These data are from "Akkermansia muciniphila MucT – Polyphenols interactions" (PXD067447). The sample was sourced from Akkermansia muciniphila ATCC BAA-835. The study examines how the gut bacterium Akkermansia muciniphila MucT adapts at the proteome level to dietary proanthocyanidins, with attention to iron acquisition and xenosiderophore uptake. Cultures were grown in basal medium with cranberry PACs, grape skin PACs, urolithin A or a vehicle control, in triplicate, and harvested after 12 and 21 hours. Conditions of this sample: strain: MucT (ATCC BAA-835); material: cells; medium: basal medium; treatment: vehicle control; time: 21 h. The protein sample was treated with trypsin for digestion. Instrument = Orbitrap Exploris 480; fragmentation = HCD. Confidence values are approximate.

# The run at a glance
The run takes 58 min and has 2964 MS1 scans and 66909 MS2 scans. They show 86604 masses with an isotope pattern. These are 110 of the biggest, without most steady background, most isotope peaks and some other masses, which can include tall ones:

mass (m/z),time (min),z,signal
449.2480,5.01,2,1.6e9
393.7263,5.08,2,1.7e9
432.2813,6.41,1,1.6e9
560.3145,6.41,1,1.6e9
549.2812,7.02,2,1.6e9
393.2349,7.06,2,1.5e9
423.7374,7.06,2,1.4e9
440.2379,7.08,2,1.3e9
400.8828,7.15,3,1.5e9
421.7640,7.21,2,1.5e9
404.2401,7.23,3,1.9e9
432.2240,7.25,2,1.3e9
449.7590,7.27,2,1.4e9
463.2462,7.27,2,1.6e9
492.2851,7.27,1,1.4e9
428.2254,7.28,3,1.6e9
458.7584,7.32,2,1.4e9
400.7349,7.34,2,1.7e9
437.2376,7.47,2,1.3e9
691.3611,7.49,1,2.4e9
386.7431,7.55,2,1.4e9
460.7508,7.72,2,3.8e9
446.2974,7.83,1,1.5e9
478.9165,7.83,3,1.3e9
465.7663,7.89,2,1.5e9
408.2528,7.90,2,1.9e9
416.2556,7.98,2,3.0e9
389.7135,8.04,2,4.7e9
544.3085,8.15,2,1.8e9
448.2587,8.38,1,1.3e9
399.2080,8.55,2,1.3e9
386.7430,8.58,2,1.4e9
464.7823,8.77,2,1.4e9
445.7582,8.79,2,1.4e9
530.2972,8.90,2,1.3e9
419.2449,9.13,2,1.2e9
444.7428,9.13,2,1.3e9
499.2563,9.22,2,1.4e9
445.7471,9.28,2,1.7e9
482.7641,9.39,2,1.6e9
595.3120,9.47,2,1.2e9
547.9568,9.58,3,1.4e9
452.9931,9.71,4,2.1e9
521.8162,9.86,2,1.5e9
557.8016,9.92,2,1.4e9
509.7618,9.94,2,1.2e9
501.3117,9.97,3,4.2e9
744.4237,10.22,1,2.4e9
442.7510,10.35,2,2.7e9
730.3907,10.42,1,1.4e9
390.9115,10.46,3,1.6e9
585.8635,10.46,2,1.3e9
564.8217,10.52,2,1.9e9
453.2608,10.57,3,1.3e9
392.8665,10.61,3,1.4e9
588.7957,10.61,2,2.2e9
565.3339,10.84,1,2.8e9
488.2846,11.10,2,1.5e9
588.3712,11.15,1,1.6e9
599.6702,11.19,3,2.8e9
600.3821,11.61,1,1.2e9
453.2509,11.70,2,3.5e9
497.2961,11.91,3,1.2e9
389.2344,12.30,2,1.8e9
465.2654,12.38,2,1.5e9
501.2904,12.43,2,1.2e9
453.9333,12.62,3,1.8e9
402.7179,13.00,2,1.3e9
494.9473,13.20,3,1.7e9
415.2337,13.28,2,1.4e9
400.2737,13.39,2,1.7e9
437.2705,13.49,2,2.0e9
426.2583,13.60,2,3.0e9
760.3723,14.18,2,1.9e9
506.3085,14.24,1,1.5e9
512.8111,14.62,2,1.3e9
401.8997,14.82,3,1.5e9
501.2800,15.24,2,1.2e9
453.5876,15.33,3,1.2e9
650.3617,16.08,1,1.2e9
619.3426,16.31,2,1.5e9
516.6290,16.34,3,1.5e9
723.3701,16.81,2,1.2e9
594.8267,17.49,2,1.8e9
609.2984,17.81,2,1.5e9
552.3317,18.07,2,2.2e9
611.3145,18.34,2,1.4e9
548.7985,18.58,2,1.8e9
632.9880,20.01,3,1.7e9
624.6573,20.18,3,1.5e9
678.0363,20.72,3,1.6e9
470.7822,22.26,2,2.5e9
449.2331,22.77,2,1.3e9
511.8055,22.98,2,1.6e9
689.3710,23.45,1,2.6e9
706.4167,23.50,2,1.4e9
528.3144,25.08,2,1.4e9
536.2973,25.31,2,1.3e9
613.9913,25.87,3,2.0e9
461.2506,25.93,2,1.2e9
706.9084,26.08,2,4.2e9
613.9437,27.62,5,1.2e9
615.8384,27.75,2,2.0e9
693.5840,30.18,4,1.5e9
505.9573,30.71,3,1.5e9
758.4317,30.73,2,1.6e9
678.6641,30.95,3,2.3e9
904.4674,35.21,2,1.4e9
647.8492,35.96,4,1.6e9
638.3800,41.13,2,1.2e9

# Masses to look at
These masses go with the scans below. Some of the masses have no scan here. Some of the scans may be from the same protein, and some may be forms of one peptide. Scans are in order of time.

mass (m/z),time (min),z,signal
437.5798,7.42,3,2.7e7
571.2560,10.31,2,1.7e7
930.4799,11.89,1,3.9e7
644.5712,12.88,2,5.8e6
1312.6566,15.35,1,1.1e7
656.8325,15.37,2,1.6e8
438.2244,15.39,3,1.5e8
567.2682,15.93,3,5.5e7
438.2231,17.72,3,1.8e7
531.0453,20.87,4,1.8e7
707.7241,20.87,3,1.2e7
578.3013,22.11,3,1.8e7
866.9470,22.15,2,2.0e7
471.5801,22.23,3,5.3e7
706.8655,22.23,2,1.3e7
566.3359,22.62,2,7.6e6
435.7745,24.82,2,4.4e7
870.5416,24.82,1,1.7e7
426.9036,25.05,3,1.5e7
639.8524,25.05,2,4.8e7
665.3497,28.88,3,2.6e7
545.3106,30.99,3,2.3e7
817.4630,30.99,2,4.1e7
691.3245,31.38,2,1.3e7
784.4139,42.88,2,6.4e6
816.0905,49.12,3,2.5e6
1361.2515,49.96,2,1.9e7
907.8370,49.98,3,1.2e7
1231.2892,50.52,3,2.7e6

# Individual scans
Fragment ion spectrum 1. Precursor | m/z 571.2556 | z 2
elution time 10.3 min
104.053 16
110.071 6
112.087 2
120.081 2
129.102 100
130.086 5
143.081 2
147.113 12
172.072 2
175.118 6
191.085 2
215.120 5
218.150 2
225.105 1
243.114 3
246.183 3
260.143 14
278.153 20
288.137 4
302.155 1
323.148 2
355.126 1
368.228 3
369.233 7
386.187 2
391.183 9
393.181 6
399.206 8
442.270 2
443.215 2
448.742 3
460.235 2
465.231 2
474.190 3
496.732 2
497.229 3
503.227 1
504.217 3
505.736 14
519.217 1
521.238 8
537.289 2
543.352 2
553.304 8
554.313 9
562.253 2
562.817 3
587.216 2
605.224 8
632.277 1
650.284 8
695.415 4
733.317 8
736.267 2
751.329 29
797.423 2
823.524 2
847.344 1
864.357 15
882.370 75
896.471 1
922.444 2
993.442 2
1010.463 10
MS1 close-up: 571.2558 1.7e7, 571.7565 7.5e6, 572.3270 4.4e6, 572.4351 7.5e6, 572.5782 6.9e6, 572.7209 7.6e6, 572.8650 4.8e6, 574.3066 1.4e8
Assigned peaks: [(104.053, "Imm-M"), (129.102, "y1-H2O"), (130.086, "y1-NH3"), (147.113, "y1"), (243.114, "b2-NH3"), (260.143, "b2"), (278.153, "y2"), (391.183, "b3"), (393.181, "y3"), (496.732, "y8-H2O 2+"), (497.229, "y8-H2O 2+ isotope"), (503.227, "y4-H2O"), (504.217, "y4-NH3"), (505.736, "y8 2+"), (521.238, "y4"), (562.253, "prec-H2O 2+"), (632.277, "y5-H2O"), (650.284, "y5"), (733.317, "y6-H2O"), (751.329, "y6"), (864.357, "b7"), (882.370, "y7"), (993.442, "y8-NH3"), (1010.463, "y8")]
Sequences that fit:
  MKMTEQDMK, probability 99%
Source protein: Transcriptional regulator, XRE family (Amuc_1361, B2UKR2)

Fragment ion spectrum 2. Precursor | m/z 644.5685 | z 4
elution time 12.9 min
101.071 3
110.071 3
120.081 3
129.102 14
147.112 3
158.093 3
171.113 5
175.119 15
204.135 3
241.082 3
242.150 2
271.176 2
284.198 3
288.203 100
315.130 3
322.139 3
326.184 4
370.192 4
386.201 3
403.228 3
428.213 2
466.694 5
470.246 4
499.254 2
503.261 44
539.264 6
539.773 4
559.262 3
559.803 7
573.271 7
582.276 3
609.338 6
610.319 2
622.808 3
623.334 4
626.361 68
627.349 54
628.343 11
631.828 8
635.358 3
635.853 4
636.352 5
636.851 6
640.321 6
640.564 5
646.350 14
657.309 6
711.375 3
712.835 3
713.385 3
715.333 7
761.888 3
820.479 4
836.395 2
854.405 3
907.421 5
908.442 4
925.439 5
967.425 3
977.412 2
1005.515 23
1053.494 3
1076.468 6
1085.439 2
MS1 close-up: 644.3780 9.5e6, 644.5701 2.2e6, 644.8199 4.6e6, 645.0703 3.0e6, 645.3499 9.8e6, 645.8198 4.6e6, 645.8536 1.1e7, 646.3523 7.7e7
Assigned peaks: -
Sequences that fit: unknown

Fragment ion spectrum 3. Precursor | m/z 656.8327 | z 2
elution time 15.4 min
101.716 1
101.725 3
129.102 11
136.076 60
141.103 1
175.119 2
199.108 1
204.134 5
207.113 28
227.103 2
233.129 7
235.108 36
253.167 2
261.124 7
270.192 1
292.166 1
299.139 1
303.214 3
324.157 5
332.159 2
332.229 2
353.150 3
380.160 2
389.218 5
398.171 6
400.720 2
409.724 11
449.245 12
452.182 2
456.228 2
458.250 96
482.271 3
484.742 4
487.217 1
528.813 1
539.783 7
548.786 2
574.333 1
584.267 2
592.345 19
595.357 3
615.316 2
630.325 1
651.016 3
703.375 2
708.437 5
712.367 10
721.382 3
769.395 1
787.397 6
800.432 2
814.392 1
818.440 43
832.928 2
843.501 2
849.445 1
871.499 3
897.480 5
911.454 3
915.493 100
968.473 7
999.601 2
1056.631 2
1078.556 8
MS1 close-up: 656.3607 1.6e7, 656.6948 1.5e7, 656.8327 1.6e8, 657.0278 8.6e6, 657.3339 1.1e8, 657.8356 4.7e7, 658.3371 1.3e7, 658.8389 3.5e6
Assigned peaks: [(129.102, "y1-H2O"), (136.076, "Imm-Y"), (199.108, "int. PE-CO"), (204.134, "y2"), (207.113, "a2"), (227.103, "int. PE"), (233.129, "int. YP-CO"), (235.108, "b2"), (261.124, "int. YP"), (292.166, "int. YK"), (324.157, "int. PPE"), (332.229, "y3"), (380.160, "b3-H2O"), (389.218, "int. PYK"), (398.171, "b3"), (400.720, "y7-H2O 2+"), (409.724, "y7 2+"), (449.245, "y8-H2O 2+"), (458.250, "y8 2+"), (487.217, "int. YPPE"), (539.783, "y9 2+"), (584.267, "int. PPEPY"), (592.345, "y5"), (615.316, "int. PEPYK"), (703.375, "y6-H2O"), (712.367, "int. PPEPYK"), (721.382, "y6"), (800.432, "y7-H2O"), (818.440, "y7"), (897.480, "y8-H2O"), (915.493, "y8"), (1078.556, "y9")]
Sequences that fit:
  AYYPPEPYKGK, probability 99%
Source protein: Large ribosomal subunit protein uL6 (rplF, B2UQM5)
Likely co-fragmented peptide: LRPDLIYKGPMNHEKR, charge 3, m/z 656.36; its peaks: y1 175.119, b2 270.192, y2 303.214, b4 482.271, b5 595.357, b6 708.437, b7 871.499, y7 911.454, y8 968.473, b8 999.601

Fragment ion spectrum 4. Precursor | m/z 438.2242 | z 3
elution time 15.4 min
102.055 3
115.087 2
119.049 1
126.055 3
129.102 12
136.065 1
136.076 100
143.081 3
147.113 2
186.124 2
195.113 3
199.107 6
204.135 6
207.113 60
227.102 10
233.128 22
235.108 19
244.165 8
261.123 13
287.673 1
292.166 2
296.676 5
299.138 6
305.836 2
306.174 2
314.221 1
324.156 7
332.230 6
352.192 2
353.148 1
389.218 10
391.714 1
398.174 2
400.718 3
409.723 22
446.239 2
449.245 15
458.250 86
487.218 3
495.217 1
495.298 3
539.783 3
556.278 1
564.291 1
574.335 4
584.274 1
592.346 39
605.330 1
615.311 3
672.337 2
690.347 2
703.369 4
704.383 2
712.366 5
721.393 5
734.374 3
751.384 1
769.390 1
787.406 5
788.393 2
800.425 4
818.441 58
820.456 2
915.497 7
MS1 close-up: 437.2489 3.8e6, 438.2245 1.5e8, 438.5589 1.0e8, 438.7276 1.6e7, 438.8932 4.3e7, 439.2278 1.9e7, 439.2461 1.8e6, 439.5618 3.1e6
The same neutral mass as scan 3, in a different charge state and at about the same time. The peaks in common include that scan's y3, y5, y6, y7, y7 2+, y8, y8 2+ and y9 2+.
Assigned peaks: [(102.055, "Imm-E"), (129.102, "y1-H2O"), (136.076, "Imm-Y"), (147.113, "y1"), (186.124, "y2-H2O"), (195.113, "int. PP"), (199.107, "int. PE-CO"), (204.135, "y2"), (207.113, "a2"), (227.102, "int. PE"), (233.128, "int. YP-CO"), (235.108, "b2"), (261.123, "int. YP"), (292.166, "int. YK"), (296.676, "y5 2+"), (305.836, "y8 3+"), (314.221, "y3-H2O"), (324.156, "int. PPE"), (332.230, "y3"), (352.192, "y6-H2O 2+"), (389.218, "int. PYK"), (398.174, "b3"), (400.718, "y7-H2O 2+"), (409.723, "y7 2+"), (446.239, "int. PYKG"), (449.245, "y8-H2O 2+"), (458.250, "y8 2+"), (487.218, "int. YPPE"), (495.217, "b4"), (495.298, "y4"), (539.783, "y9 2+"), (584.274, "int. PPEPY"), (592.346, "y5"), (615.311, "int. PEPYK"), (672.337, "int. PEPYKG"), (703.369, "y6-H2O"), (712.366, "int. PPEPYK"), (721.393, "y6"), (800.425, "y7-H2O"), (818.441, "y7"), (915.497, "y8")]
Sequences that fit:
  AYYPPEPYKGK, probability 99%
Source protein: Large ribosomal subunit protein uL6 (rplF, B2UQM5)

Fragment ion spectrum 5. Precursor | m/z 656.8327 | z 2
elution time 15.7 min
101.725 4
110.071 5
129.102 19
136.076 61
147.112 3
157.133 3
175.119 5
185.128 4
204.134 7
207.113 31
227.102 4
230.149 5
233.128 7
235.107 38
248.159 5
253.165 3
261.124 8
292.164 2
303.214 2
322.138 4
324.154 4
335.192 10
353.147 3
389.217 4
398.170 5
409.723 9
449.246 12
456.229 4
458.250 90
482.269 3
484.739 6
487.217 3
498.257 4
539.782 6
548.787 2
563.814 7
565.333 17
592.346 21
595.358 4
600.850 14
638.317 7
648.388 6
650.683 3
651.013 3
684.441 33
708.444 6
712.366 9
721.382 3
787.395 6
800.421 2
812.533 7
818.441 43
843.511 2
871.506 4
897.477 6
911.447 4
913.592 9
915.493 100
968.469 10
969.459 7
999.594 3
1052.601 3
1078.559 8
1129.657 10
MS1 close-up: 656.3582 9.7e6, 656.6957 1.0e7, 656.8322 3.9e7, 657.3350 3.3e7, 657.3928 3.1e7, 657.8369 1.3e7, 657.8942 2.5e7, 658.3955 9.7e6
The same precursor as scan 3 and at about the same time. The peaks in common include that scan's y5, y6, y7, y7 2+, y8, y8 2+, y9 and y9 2+.
Assigned peaks: [(129.102, "y1-H2O"), (136.076, "Imm-Y"), (147.112, "y1"), (204.134, "y2"), (207.113, "a2"), (227.102, "int. PE"), (233.128, "int. YP-CO"), (235.107, "b2"), (261.124, "int. YP"), (292.164, "int. YK"), (324.154, "int. PPE"), (389.217, "int. PYK"), (398.170, "b3"), (409.723, "y7 2+"), (449.246, "y8-H2O 2+"), (458.250, "y8 2+"), (487.217, "int. YPPE"), (539.782, "y9 2+"), (592.346, "y5"), (712.366, "int. PPEPYK"), (721.382, "y6"), (818.441, "y7"), (897.477, "y8-H2O"), (915.493, "y8"), (1078.559, "y9")]
Sequences that fit:
  AYYPPEPYKGK, probability 99%
Source protein: Large ribosomal subunit protein uL6 (rplF, B2UQM5)
Likely co-fragmented peptide: LRPDLIYKGPMNHEKR, charge 3, m/z 656.36; its peaks: y1 175.119, y2 303.214, b4 482.269, b5 595.358, b6 708.444, b7 871.506, y7 911.447, y8 968.469, b8 999.594

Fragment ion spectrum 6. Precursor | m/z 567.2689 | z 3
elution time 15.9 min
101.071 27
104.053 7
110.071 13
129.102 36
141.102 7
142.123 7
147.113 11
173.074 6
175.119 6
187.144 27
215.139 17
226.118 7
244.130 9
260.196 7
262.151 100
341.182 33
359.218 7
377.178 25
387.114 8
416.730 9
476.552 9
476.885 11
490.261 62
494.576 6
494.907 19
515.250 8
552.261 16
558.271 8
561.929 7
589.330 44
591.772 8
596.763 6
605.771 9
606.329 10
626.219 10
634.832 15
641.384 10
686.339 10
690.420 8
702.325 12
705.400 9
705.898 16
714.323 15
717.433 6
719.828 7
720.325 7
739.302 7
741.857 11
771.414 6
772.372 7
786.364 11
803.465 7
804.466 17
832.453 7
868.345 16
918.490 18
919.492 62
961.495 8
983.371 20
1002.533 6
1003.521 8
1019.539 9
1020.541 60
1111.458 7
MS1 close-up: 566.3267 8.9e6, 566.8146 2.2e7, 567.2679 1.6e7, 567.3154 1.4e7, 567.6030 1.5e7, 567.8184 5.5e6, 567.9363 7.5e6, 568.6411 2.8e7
Assigned peaks: -
Sequences that fit: none found

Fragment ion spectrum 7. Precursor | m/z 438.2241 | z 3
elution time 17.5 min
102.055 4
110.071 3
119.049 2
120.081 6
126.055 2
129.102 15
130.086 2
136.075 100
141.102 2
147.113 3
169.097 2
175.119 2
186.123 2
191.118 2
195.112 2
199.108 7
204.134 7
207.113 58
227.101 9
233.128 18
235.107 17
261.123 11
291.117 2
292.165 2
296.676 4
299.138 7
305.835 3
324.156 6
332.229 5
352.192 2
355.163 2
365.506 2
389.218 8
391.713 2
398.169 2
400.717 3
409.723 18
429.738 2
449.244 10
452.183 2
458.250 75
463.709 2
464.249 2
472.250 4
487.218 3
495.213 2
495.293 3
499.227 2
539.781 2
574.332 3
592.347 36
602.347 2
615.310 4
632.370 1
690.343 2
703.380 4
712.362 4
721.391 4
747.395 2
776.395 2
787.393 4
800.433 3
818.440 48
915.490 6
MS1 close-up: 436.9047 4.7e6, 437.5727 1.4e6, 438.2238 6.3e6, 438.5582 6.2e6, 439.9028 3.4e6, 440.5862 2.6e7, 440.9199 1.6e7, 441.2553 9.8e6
The same precursor as scan 4, but 2 min later. The peaks in common include scan 4's y5 2+, y6, y7, y7 2+, y8, y8 2+, y8 3+ and y9 2+.
Assigned peaks: [(102.055, "Imm-E"), (129.102, "y1-H2O"), (130.086, "y1-NH3"), (136.075, "Imm-Y"), (147.113, "y1"), (186.123, "y2-H2O"), (195.112, "int. PP"), (199.108, "int. PE-CO"), (204.134, "y2"), (207.113, "a2"), (227.101, "int. PE"), (233.128, "int. YP-CO"), (235.107, "b2"), (261.123, "int. YP"), (292.165, "int. YK"), (296.676, "y5 2+"), (305.835, "y8 3+"), (324.156, "int. PPE"), (332.229, "y3"), (352.192, "y6-H2O 2+"), (389.218, "int. PYK"), (398.169, "b3"), (400.717, "y7-H2O 2+"), (409.723, "y7 2+"), (449.244, "y8-H2O 2+"), (458.250, "y8 2+"), (487.218, "int. YPPE"), (495.293, "y4"), (539.781, "y9 2+"), (592.347, "y5"), (615.310, "int. PEPYK"), (703.380, "y6-H2O"), (712.362, "int. PPEPYK"), (721.391, "y6"), (800.433, "y7-H2O"), (818.440, "y7"), (915.490, "y8")]
Sequences that fit:
  AYYPPEPYKGK, probability 99%
Source protein: Large ribosomal subunit protein uL6 (rplF, B2UQM5)

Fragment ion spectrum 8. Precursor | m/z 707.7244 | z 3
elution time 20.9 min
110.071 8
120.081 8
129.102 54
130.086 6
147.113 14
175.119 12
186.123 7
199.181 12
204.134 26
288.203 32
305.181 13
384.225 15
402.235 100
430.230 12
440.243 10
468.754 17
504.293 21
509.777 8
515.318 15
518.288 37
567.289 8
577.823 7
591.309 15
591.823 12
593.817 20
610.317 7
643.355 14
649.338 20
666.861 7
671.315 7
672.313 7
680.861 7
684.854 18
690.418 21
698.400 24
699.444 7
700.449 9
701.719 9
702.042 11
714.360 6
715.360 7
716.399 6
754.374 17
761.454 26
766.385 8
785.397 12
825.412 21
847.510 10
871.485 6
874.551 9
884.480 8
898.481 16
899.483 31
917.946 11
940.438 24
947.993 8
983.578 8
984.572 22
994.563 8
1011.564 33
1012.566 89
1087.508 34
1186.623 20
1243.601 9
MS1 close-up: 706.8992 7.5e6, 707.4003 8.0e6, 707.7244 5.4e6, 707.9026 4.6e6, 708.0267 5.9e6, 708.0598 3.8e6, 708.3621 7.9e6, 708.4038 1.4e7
Assigned peaks: [(120.081, "Imm-F"), (129.102, "y1-H2O"), (130.086, "y1-NH3"), (147.113, "y1"), (199.181, "a2"), (610.317, "b5-NH3"), (680.861, "b11 2+"), (690.418, "y7"), (701.719, "prec-H2O 3+"), (702.042, "prec-NH3 3+"), (761.454, "y8"), (874.551, "y9"), (884.480, "b7"), (947.993, "y17 2+")]
Sequences that fit:
  LLDEREKESFLAGSGTLKK, probability 90%
Source protein: Metal dependent phosphohydrolase (Amuc_0847, B2UQE5)
Likely co-fragmented peptide: KVSDHFAIIPTGK, charge 2, m/z 706.90; its peaks: y2 204.134, y3 305.181, y4 402.235, b4 430.230, y5 515.318, b5 567.289, y7 699.444, b6 714.360, b7 785.397, b8 898.481, b9 1011.564

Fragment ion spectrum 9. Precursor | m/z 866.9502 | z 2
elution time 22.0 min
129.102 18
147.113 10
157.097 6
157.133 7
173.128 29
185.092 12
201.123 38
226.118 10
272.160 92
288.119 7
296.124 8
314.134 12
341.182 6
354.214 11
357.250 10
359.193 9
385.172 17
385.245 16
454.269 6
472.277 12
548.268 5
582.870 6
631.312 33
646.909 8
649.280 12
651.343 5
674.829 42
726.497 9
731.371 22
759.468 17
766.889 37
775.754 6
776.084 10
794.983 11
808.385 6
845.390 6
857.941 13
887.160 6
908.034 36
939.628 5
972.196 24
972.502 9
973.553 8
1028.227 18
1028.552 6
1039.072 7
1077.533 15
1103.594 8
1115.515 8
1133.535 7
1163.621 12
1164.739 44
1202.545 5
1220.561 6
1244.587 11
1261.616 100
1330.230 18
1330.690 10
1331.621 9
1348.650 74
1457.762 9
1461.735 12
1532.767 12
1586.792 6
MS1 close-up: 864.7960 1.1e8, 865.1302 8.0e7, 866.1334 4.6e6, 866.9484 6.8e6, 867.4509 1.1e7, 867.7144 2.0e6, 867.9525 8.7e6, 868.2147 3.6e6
Assigned peaks: [(129.102, "y1-H2O"), (147.113, "y1"), (157.097, "int. SP-CO"), (173.128, "a2"), (185.092, "int. SP"), (201.123, "b2"), (272.160, "b3"), (288.119, "int. ETG"), (357.250, "a4"), (385.245, "b4"), (454.269, "b5-H2O"), (472.277, "b5"), (548.268, "y5"), (631.312, "y11 2+"), (674.829, "y12 2+"), (731.371, "y13 2+"), (766.889, "y14 2+"), (857.941, "prec-H2O 2+"), (1077.533, "y9"), (1244.587, "y11-NH3"), (1261.616, "y11"), (1331.621, "y12-NH3"), (1348.650, "y12"), (1461.735, "y13"), (1532.767, "y14"), (1586.792, "b15")]
Sequences that fit:
  SIAISPSPFRETGNEK, probability 99%
Source protein: Transcriptional regulator, XRE family (Amuc_1361, B2UKR2)

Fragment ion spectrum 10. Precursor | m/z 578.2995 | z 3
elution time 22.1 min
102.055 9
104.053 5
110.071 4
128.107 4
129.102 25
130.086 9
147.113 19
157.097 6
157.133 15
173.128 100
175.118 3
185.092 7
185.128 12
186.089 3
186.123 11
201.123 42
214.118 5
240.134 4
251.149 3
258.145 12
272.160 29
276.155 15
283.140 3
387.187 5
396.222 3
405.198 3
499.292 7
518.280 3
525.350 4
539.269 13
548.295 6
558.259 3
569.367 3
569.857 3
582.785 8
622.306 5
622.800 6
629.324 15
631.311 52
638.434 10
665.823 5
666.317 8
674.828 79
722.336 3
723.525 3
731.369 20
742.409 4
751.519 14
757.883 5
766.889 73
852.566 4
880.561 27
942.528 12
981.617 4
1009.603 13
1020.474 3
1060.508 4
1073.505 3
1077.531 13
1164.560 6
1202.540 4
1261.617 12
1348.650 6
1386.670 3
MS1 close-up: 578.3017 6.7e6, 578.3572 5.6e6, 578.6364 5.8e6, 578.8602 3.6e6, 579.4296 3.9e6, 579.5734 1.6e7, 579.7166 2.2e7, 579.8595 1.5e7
Same neutral mass as scan 9, in a different charge state and at about the same time. Shared peaks include scan 9's y1, y9, y11, y11 2+, y12, y12 2+, y13 2+ and y14 2+.
Assigned peaks: [(102.055, "Imm-E"), (129.102, "y1-H2O"), (130.086, "y1-NH3"), (147.113, "y1"), (157.097, "int. SP-CO"), (157.133, "int. IA-CO"), (173.128, "a2"), (185.092, "int. SP"), (185.128, "int. IA"), (201.123, "b2"), (258.145, "y2-H2O"), (272.160, "b3"), (276.155, "y2"), (539.269, "y9 2+"), (582.785, "y10 2+"), (622.306, "y11-H2O 2+"), (622.800, "y11-NH3 2+"), (631.311, "y11 2+"), (665.823, "y12-H2O 2+"), (666.317, "y12-NH3 2+"), (674.828, "y12 2+"), (731.369, "y13 2+"), (757.883, "y14-H2O 2+"), (766.889, "y14 2+"), (1060.508, "y9-NH3"), (1077.531, "y9"), (1164.560, "y10"), (1261.617, "y11"), (1348.650, "y12")]
Sequences that fit:
  SIAISPSPFRETGNEK, probability 99%
Source protein: Transcriptional regulator, XRE family (Amuc_1361, B2UKR2)
Likely co-fragmented peptide: ARVVVLLEEK, charge 2, m/z 578.36; its peaks: y3 405.198, y4 518.280, b5 525.350, b6 638.434, b7 751.519, b8 880.561, b9 1009.603

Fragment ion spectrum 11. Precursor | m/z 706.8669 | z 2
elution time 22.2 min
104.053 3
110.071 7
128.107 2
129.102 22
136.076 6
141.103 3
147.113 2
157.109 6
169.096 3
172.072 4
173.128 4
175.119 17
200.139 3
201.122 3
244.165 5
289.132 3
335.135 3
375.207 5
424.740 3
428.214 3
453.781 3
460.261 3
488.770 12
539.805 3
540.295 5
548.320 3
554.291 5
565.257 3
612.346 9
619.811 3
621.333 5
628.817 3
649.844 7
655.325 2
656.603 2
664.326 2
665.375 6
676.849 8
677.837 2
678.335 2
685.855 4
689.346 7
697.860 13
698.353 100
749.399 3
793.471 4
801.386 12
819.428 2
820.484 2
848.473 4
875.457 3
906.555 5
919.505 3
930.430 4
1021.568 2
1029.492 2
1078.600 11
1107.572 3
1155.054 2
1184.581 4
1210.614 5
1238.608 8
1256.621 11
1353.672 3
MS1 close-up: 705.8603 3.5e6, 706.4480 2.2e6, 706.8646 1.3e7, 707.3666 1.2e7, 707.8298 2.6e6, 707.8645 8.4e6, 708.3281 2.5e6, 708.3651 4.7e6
Assigned peaks: [(104.053, "Imm-M"), (110.071, "Imm-H"), (157.109, "y1-H2O"), (175.119, "y1"), (289.132, "y2-NH3"), (375.207, "b7 2+"), (424.740, "b8 2+"), (460.261, "b9 2+"), (488.770, "b10 2+"), (554.291, "b11 2+"), (565.257, "y5"), (612.346, "b6"), (619.811, "b12 2+"), (628.817, "y12 2+"), (664.326, "y6"), (697.860, "prec-H2O 2+"), (698.353, "prec-NH3 2+"), (749.399, "b7"), (801.386, "y7"), (820.484, "a8"), (848.473, "b8"), (919.505, "b9"), (930.430, "y8"), (1029.492, "y9"), (1107.572, "b11"), (1210.614, "a12"), (1238.608, "b12"), (1256.621, "y12")]
Sequences that fit:
  RGGLVEHVAGMMR, probability 99%
Source protein: Metal dependent phosphohydrolase (Amuc_0847, B2UQE5)

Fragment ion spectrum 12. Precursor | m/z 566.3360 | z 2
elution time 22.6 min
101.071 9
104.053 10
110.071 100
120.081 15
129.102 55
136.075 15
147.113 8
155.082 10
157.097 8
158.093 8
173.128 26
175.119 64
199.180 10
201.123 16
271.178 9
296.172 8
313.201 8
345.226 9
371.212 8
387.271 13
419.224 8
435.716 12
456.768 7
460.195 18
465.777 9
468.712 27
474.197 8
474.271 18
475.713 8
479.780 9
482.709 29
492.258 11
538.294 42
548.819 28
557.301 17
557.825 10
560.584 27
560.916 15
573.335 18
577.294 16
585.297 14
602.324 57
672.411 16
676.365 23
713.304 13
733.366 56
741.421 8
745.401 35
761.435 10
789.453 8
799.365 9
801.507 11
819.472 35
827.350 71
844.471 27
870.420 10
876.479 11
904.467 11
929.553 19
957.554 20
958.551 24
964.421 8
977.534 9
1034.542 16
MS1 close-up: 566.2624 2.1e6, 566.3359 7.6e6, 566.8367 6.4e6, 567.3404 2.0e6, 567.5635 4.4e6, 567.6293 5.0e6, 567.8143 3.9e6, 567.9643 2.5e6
Assigned peaks: [(120.081, "Imm-F"), (129.102, "a2"), (157.097, "b2"), (158.093, "y1-NH3"), (175.119, "y1"), (271.178, "y2-NH3"), (296.172, "b3-NH3"), (313.201, "b3"), (387.271, "y3"), (479.780, "y8-NH3 2+"), (557.825, "prec-NH3 2+"), (573.335, "y5"), (672.411, "y6"), (745.401, "b7"), (819.472, "y7"), (844.471, "b8"), (929.553, "a9"), (957.554, "b9"), (958.551, "y8-NH3")]
Sequences that fit:
  GVRFVGEVIR, probability 99%
Source protein: Large ribosomal subunit protein uL6 (rplF, B2UQM5)
Likely co-fragmented peptide: YRMDFNHMQEAVR, charge 3, m/z 566.26; its peaks: y3 345.226, y4 474.271, y5 602.324, b5 713.304, y6 733.366, b6 827.350

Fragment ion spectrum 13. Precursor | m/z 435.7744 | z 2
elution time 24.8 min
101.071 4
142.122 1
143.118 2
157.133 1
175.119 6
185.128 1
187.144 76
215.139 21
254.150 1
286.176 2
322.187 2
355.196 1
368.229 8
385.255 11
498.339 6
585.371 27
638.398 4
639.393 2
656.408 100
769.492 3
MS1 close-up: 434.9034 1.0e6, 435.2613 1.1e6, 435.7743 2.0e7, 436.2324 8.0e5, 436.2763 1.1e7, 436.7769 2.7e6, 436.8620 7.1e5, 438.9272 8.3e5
Assigned peaks: [(157.133, "int. LA-CO"), (175.119, "y1"), (185.128, "int. LA"), (187.144, "a2"), (215.139, "b2"), (286.176, "b3"), (355.196, "b4-H2O"), (368.229, "y3-NH3"), (385.255, "y3"), (498.339, "y4"), (585.371, "y5"), (638.398, "y6-H2O"), (656.408, "y6"), (769.492, "y7")]
Sequences that fit:
  TLASLPLR, probability 99%
Source protein: Metal dependent phosphohydrolase (Amuc_0847, B2UQE5)

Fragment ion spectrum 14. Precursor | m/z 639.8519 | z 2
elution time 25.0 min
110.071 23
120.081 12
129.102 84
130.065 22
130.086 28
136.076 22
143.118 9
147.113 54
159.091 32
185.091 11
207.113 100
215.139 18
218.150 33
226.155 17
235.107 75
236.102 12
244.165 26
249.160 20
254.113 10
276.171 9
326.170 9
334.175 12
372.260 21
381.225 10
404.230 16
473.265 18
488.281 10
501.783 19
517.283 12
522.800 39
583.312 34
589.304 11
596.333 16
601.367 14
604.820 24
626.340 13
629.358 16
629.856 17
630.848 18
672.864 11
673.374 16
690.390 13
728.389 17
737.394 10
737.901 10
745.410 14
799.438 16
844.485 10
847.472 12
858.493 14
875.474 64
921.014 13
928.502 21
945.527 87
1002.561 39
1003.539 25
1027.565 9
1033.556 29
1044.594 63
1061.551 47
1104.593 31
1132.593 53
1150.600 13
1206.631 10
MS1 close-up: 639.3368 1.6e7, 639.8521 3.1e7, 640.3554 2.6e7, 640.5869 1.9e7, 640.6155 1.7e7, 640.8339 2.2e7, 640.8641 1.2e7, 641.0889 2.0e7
Assigned peaks: [(120.081, "Imm-F"), (129.102, "y1-H2O"), (130.086, "y1-NH3"), (147.113, "y1"), (159.091, "Imm-W"), (207.113, "a2"), (218.150, "y2"), (235.107, "b2"), (334.175, "b3"), (404.230, "y3"), (473.265, "y8 2+"), (522.800, "y9 2+"), (589.304, "y5"), (596.333, "y10 2+"), (630.848, "prec-H2O 2+"), (673.374, "b6-NH3"), (690.390, "b6"), (728.389, "y6-NH3"), (745.410, "y6"), (847.472, "a8"), (858.493, "y7"), (875.474, "b8"), (928.502, "y8-NH3"), (945.527, "y8"), (1027.565, "y9-NH3"), (1033.556, "a9"), (1044.594, "y9"), (1061.551, "b9"), (1104.593, "a10"), (1132.593, "b10")]
Sequences that fit:
  SFVSLRGQWAK, probability 99%
Source protein: Metal dependent phosphohydrolase (Amuc_0847, B2UQE5)

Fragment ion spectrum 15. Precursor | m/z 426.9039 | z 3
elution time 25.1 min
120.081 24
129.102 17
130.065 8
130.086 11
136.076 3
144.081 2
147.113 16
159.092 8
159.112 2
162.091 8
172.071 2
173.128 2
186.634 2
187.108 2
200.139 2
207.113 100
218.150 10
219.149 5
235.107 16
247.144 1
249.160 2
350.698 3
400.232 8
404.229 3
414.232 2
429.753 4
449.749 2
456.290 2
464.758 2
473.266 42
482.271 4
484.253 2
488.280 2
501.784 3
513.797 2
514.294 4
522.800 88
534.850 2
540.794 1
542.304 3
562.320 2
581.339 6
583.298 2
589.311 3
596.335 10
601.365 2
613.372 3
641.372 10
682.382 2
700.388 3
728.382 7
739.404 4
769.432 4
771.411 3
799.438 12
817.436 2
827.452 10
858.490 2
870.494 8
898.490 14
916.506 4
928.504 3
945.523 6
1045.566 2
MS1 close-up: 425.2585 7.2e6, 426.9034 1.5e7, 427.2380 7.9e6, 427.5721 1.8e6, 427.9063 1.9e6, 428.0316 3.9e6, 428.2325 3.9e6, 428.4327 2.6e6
The same neutral mass as scan 14, in a different charge state and at about the same time. The peaks in common include scan 14's y2, y3, y5, y7, y8, y8 2+, y9 2+ and y10 2+.
Assigned peaks: [(120.081, "Imm-F"), (129.102, "y1-H2O"), (130.086, "y1-NH3"), (147.113, "y1"), (159.092, "Imm-W"), (159.112, "int. VS-CO"), (187.108, "int. VS"), (200.139, "y2-H2O"), (207.113, "a2"), (218.150, "y2"), (219.149, "int. FV-CO"), (235.107, "b2"), (247.144, "int. FV"), (404.229, "y3"), (429.753, "y7 2+"), (456.290, "int. VSLR"), (464.758, "y8-NH3 2+"), (473.266, "y8 2+"), (513.797, "y9-H2O 2+"), (522.800, "y9 2+"), (589.311, "y5"), (596.335, "y10 2+"), (728.382, "y6-NH3"), (858.490, "y7"), (928.504, "y8-NH3"), (945.523, "y8")]
Sequences that fit:
  SFVSLRGQWAK, probability 99%
Source protein: Metal dependent phosphohydrolase (Amuc_0847, B2UQE5)

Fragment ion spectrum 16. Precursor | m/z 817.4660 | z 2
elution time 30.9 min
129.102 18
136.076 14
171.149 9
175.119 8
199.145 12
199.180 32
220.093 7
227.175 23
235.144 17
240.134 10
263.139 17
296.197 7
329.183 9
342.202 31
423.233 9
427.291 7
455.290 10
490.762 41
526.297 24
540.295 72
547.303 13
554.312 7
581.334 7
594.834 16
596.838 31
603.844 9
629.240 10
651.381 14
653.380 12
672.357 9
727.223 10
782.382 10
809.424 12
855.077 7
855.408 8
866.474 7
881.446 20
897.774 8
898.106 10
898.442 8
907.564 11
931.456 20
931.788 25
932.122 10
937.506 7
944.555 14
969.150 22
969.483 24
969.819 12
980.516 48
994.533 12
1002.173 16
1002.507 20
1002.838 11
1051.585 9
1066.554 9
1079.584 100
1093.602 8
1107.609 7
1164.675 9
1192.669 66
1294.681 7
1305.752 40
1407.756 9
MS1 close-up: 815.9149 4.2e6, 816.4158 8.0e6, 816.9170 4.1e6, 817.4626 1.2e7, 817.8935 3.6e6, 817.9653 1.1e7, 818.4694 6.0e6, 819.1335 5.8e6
Assigned peaks: [(199.180, "a2"), (220.093, "y2"), (227.175, "b2"), (342.202, "b3"), (427.291, "a4"), (455.290, "b4"), (594.834, "b10 2+"), (651.381, "b11 2+"), (672.357, "y6"), (809.424, "y7"), (937.506, "y8"), (944.555, "b8-H2O"), (1066.554, "y9"), (1407.756, "y12")]
Sequences that fit:
  LLDLIEKHPELINS, probability 99%
Source protein: Transcriptional regulator, XRE family (Amuc_1361, B2UKR2)

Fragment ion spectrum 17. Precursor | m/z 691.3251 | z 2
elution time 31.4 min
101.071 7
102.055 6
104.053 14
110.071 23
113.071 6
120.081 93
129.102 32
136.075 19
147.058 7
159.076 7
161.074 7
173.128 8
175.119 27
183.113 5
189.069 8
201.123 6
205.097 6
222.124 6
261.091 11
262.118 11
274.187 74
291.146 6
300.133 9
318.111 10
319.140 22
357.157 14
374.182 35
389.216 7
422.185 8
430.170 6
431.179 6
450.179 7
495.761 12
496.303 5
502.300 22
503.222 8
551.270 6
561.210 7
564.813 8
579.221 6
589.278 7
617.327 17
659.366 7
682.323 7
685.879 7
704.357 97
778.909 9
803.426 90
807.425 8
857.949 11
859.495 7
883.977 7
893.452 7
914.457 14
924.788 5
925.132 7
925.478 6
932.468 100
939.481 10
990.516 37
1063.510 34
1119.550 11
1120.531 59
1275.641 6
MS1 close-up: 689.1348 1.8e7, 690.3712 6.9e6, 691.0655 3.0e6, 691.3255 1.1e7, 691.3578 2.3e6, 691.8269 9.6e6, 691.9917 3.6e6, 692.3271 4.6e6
Assigned peaks: [(102.055, "Imm-E"), (104.053, "Imm-M"), (120.081, "Imm-F"), (161.074, "int. GM-CO"), (175.119, "y1"), (189.069, "int. GM"), (205.097, "int. GF"), (261.091, "int. ME"), (262.118, "b3"), (274.187, "y2"), (291.146, "a4"), (318.111, "int. GME"), (319.140, "b4"), (389.216, "y3"), (422.185, "a5"), (431.179, "int. EVSD"), (450.179, "b5"), (502.300, "y4"), (561.210, "b6-H2O"), (579.221, "b6"), (617.327, "y5"), (682.323, "prec-H2O 2+"), (704.357, "y6"), (803.426, "y7"), (914.457, "y8-H2O"), (932.468, "y8"), (1063.510, "y9"), (1120.531, "y10")]
Sequences that fit:
  GGFGMEVSDLDVR, probability 99%
Source protein: Metal dependent phosphohydrolase (Amuc_0847, B2UQE5)

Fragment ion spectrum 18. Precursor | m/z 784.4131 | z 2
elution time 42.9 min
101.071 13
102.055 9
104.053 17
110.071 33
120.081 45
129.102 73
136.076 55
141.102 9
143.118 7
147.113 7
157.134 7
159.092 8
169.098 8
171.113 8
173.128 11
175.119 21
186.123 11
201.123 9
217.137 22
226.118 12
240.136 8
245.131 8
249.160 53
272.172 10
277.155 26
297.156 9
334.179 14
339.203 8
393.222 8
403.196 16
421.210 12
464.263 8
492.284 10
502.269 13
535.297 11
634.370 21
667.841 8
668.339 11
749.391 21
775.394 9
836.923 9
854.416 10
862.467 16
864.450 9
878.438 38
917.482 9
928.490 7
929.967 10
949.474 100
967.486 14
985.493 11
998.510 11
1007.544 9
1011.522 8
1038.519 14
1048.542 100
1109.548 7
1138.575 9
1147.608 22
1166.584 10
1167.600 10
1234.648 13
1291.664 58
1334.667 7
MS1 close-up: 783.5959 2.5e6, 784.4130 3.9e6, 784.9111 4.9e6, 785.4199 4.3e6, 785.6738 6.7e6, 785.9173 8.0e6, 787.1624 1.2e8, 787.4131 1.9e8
Assigned peaks: [(102.055, "Imm-E"), (120.081, "Imm-F"), (136.076, "Imm-Y"), (143.118, "int. LG-CO"), (171.113, "int. LG"), (175.119, "y1"), (249.160, "a2"), (277.155, "b2"), (334.179, "b3"), (393.222, "y3"), (403.196, "b4-H2O"), (421.210, "b4"), (464.263, "y4"), (502.269, "b5-H2O"), (535.297, "y5"), (634.370, "y6"), (749.391, "y7"), (775.394, "prec-H2O 2+"), (878.438, "y8"), (949.474, "y9"), (1048.542, "y10"), (1147.608, "y11"), (1234.648, "y12"), (1291.664, "y13")]
Sequences that fit:
  YLGSVVAEDVAAFAR, probability 99%
Source protein: Chloride channel core (Amuc_2049, B2UP88)

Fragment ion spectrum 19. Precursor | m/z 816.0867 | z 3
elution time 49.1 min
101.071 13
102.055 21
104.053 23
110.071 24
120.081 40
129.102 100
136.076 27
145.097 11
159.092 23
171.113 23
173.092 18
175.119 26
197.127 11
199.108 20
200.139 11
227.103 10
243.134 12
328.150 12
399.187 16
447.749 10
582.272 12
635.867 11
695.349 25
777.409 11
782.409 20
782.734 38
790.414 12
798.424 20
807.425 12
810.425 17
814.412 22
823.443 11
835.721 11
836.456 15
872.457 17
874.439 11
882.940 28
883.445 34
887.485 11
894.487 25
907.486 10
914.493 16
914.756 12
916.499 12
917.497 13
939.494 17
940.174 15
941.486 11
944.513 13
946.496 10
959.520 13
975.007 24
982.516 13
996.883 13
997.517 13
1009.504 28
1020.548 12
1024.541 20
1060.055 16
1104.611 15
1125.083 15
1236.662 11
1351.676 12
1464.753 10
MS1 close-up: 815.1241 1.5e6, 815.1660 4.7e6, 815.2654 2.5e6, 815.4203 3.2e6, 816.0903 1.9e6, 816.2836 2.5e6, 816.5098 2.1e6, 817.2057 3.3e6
Assigned peaks: [(102.055, "Imm-E"), (104.053, "Imm-M"), (110.071, "Imm-H"), (120.081, "Imm-F"), (136.076, "Imm-Y"), (171.113, "a2"), (175.119, "y1"), (199.108, "b2"), (200.139, "int. AK"), (227.103, "int. PE"), (243.134, "int. LE"), (328.150, "b3"), (399.187, "b4"), (447.749, "y7 2+"), (582.272, "y4"), (695.349, "y5"), (782.409, "y20 3+"), (810.425, "prec-NH3 3+"), (814.412, "y13 2+"), (823.443, "y6"), (874.439, "y14-NH3 2+"), (882.940, "y14 2+"), (883.445, "y14 2+ isotope"), (894.487, "y7"), (939.494, "y15 2+"), (975.007, "y16 2+"), (982.516, "b9"), (997.517, "b18 2+"), (1009.504, "y8"), (1024.541, "y17 2+"), (1060.055, "y18 2+"), (1236.662, "y10"), (1351.676, "y11"), (1464.753, "y12")]
Sequences that fit:
  TPEAVALHYIDNLDAKLEMFR, probability 99%
Source protein: Metal dependent phosphohydrolase (Amuc_0847, B2UQE5)

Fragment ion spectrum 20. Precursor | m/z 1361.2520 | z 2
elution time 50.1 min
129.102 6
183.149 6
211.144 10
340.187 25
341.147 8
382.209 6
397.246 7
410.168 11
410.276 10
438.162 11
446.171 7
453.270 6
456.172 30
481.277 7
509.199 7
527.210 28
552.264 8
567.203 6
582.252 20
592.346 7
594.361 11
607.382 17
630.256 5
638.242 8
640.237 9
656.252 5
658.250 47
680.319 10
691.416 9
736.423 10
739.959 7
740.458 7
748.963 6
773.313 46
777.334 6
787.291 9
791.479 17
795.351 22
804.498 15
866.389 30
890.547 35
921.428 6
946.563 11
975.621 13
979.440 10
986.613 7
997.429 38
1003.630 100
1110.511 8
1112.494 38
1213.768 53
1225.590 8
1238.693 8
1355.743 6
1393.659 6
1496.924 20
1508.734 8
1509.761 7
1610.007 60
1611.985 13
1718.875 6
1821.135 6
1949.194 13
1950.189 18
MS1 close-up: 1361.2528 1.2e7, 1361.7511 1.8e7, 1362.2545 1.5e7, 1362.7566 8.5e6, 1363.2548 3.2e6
Assigned peaks: [(183.149, "int. PL-CO"), (211.144, "int. PL"), (340.187, "int. PLE"), (341.147, "int. PDGA"), (382.209, "int. PANV"), (397.246, "int. LPSV"), (410.276, "b4"), (453.270, "int. LPLE"), (456.172, "int. PDGAD"), (481.277, "int. PANVV"), (527.210, "int. PDGADA"), (552.264, "int. PLEPD"), (592.346, "int. PLPANV"), (594.361, "int. PANVVL"), (607.382, "int. PLPSVL"), (658.250, "y7-H2O"), (739.959, "b15-H2O 2+"), (740.458, "b15-NH3 2+"), (748.963, "b15 2+"), (773.313, "y8"), (791.479, "b8"), (890.547, "b9"), (986.613, "b10-NH3"), (997.429, "y10-H2O"), (1003.630, "b10"), (1112.494, "y11"), (1213.768, "b12"), (1225.590, "y12"), (1393.659, "y14-H2O"), (1496.924, "b15"), (1508.734, "y15"), (1610.007, "b16"), (1718.875, "y17"), (1949.194, "b19"), (1950.189, "b19 isotope")]
Sequences that fit:
  KAPLPANVVLPLPSVLPLEPDGADAMP, probability 90%
Source protein: Metal dependent phosphohydrolase (Amuc_0847, B2UQE5)

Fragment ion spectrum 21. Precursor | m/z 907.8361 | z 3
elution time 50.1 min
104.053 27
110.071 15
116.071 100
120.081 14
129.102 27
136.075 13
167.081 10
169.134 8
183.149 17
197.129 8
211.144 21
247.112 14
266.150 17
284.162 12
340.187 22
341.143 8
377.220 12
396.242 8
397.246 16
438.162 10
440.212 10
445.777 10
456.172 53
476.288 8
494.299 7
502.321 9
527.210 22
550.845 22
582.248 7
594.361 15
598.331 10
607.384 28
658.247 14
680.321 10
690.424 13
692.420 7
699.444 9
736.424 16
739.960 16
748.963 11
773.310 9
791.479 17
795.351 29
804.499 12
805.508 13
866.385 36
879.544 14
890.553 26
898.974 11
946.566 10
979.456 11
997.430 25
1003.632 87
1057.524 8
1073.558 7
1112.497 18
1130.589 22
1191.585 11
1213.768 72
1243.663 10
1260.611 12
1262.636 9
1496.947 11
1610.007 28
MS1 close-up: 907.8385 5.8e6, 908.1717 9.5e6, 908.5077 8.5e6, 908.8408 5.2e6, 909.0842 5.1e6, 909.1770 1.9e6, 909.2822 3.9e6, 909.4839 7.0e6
Same neutral mass as scan 20, at another charge and at about the same time. Recurring here: scan 20's b8, b9, b10, b12, b15 2+, b16, y8 and y11.
Assigned peaks: [(104.053, "Imm-M"), (116.071, "y1"), (183.149, "int. PL-CO"), (197.129, "b4-NH3 2+"), (211.144, "int. PL"), (247.112, "y2"), (266.150, "int. PSV-H2O"), (284.162, "int. PSV"), (340.187, "int. PLE"), (396.242, "b8 2+"), (397.246, "int. LPSV"), (445.777, "b9 2+"), (456.172, "int. PDGAD"), (494.299, "int. PLPSV"), (502.321, "b10 2+"), (527.210, "int. PDGADA"), (550.845, "b11 2+"), (594.361, "int. PANVVL"), (607.384, "b12 2+"), (658.247, "y7-H2O"), (690.424, "b14-H2O 2+"), (739.960, "b15-H2O 2+"), (748.963, "b15 2+"), (773.310, "y8"), (791.479, "b8"), (805.508, "b16 2+"), (890.553, "b9"), (997.430, "y10-H2O"), (1003.632, "b10"), (1112.497, "y11"), (1213.768, "b12"), (1610.007, "b16")]
Sequences that fit:
  KAPLPANVVLPLPSVLPLEPDGADAMP, probability 90%
Source protein: Metal dependent phosphohydrolase (Amuc_0847, B2UQE5)

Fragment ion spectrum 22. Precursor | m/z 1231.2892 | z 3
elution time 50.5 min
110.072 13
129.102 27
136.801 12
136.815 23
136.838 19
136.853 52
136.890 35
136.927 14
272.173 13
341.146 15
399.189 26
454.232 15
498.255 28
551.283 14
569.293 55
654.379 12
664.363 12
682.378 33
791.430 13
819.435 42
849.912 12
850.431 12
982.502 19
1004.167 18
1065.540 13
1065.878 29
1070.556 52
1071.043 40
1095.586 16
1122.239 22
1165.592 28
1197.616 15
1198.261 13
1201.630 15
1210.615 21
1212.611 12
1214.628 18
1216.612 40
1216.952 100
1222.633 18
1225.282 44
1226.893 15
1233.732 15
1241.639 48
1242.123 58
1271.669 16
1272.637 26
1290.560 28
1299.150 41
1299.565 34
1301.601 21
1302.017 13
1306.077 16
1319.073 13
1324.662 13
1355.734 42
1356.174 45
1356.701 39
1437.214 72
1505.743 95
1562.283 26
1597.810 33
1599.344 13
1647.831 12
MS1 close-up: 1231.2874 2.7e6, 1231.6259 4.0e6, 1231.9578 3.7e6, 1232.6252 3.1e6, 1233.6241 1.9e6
Relative to scan 19, this peptide measures about 1245.61 Da heavier. Shared peaks include scan 19's b4 and b9. Moved by the same mass, divided by the ion's charge: scan 19's y7 2+ to 1070.556 (y19 2+ here), y13 2+ to 1437.214 (y25 2+ here), y14 2+ to 1505.743 (y26 2+ here), y15 2+ to 1562.283 (y27 2+ here), y16 2+ to 1597.810 (y28 2+ here).
Assigned peaks: [(110.072, "Imm-H"), (272.173, "y2"), (399.189, "b4"), (498.255, "b5"), (551.283, "b6-H2O"), (569.293, "b6"), (664.363, "b7-H2O"), (682.378, "b7"), (819.435, "b8"), (849.912, "y15 2+"), (982.502, "b9"), (1070.556, "y19 2+"), (1095.586, "b10"), (1122.239, "y30 3+"), (1210.615, "b11"), (1214.628, "b21 2+"), (1225.282, "prec-H2O 3+"), (1241.639, "y22 2+"), (1299.150, "y23 2+"), (1324.662, "b12"), (1437.214, "y25 2+"), (1505.743, "y26 2+"), (1562.283, "y27 2+"), (1597.810, "y28 2+")]
Sequences that fit:
  TPEAVALHYIDNLDAKLEMFRGAYETSEALAPR, probability 90%
Source protein: Metal dependent phosphohydrolase (Amuc_0847, B2UQE5)

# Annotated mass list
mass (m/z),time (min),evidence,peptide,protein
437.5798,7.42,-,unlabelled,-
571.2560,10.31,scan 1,MKMTEQDMK,"Transcriptional regulator, XRE family (B2UKR2)"
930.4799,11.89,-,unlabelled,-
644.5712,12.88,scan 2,unlabelled,-
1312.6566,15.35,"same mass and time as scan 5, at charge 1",AYYPPEPYKGK,rplF
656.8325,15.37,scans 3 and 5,AYYPPEPYKGK,rplF
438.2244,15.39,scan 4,AYYPPEPYKGK,rplF
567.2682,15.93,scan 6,unlabelled,-
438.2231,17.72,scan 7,AYYPPEPYKGK,rplF
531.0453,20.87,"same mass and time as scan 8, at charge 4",LLDEREKESFLAGSGTLKK,Metal dependent phosphohydrolase (B2UQE5)
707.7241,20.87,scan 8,LLDEREKESFLAGSGTLKK,Metal dependent phosphohydrolase (B2UQE5)
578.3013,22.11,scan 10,SIAISPSPFRETGNEK,"Transcriptional regulator, XRE family (B2UKR2)"
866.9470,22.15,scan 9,SIAISPSPFRETGNEK,"Transcriptional regulator, XRE family (B2UKR2)"
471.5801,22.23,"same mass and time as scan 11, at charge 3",RGGLVEHVAGMMR,Metal dependent phosphohydrolase (B2UQE5)
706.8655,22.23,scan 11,RGGLVEHVAGMMR,Metal dependent phosphohydrolase (B2UQE5)
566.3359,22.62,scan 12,GVRFVGEVIR,rplF
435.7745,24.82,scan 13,TLASLPLR,Metal dependent phosphohydrolase (B2UQE5)
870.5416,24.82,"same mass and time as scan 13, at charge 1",TLASLPLR,Metal dependent phosphohydrolase (B2UQE5)
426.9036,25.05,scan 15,SFVSLRGQWAK,Metal dependent phosphohydrolase (B2UQE5)
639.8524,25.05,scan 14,SFVSLRGQWAK,Metal dependent phosphohydrolase (B2UQE5)
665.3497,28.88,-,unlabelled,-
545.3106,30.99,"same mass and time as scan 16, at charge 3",LLDLIEKHPELINS,"Transcriptional regulator, XRE family (B2UKR2)"
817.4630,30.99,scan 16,LLDLIEKHPELINS,"Transcriptional regulator, XRE family (B2UKR2)"
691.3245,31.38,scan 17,GGFGMEVSDLDVR,Metal dependent phosphohydrolase (B2UQE5)
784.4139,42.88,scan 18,YLGSVVAEDVAAFAR,Chloride channel core (B2UP88)
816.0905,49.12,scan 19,TPEAVALHYIDNLDAKLEMFR,Metal dependent phosphohydrolase (B2UQE5)
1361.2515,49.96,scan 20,KAPLPANVVLPLPSVLPLEPDGADAMP,Metal dependent phosphohydrolase (B2UQE5)
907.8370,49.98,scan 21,KAPLPANVVLPLPSVLPLEPDGADAMP,Metal dependent phosphohydrolase (B2UQE5)
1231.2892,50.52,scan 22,TPEAVALHYIDNLDAKLEMFRGAYETSEALAPR,Metal dependent phosphohydrolase (B2UQE5)

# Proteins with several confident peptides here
- Scans 1, 9, 10 and 16: 3 peptides of Transcriptional regulator, XRE family (Amuc_1361, B2UKR2). These scans cover residues 1-9, 75-90 and 134-147 of its 147 residues.
- Scans 3, 4, 5, 7 and 12: 2 peptides of Large ribosomal subunit protein uL6 (rplF, B2UQM5). These scans cover residues 150-170 of its 179 residues.
- Scans 8, 11, 13, 14, 15, 17, 19, 20, 21 and 22: 8 peptides of Metal dependent phosphohydrolase (Amuc_0847, B2UQE5). These scans cover residues 68-118, 168-180, 291-323 and 328-354 of its 354 residues.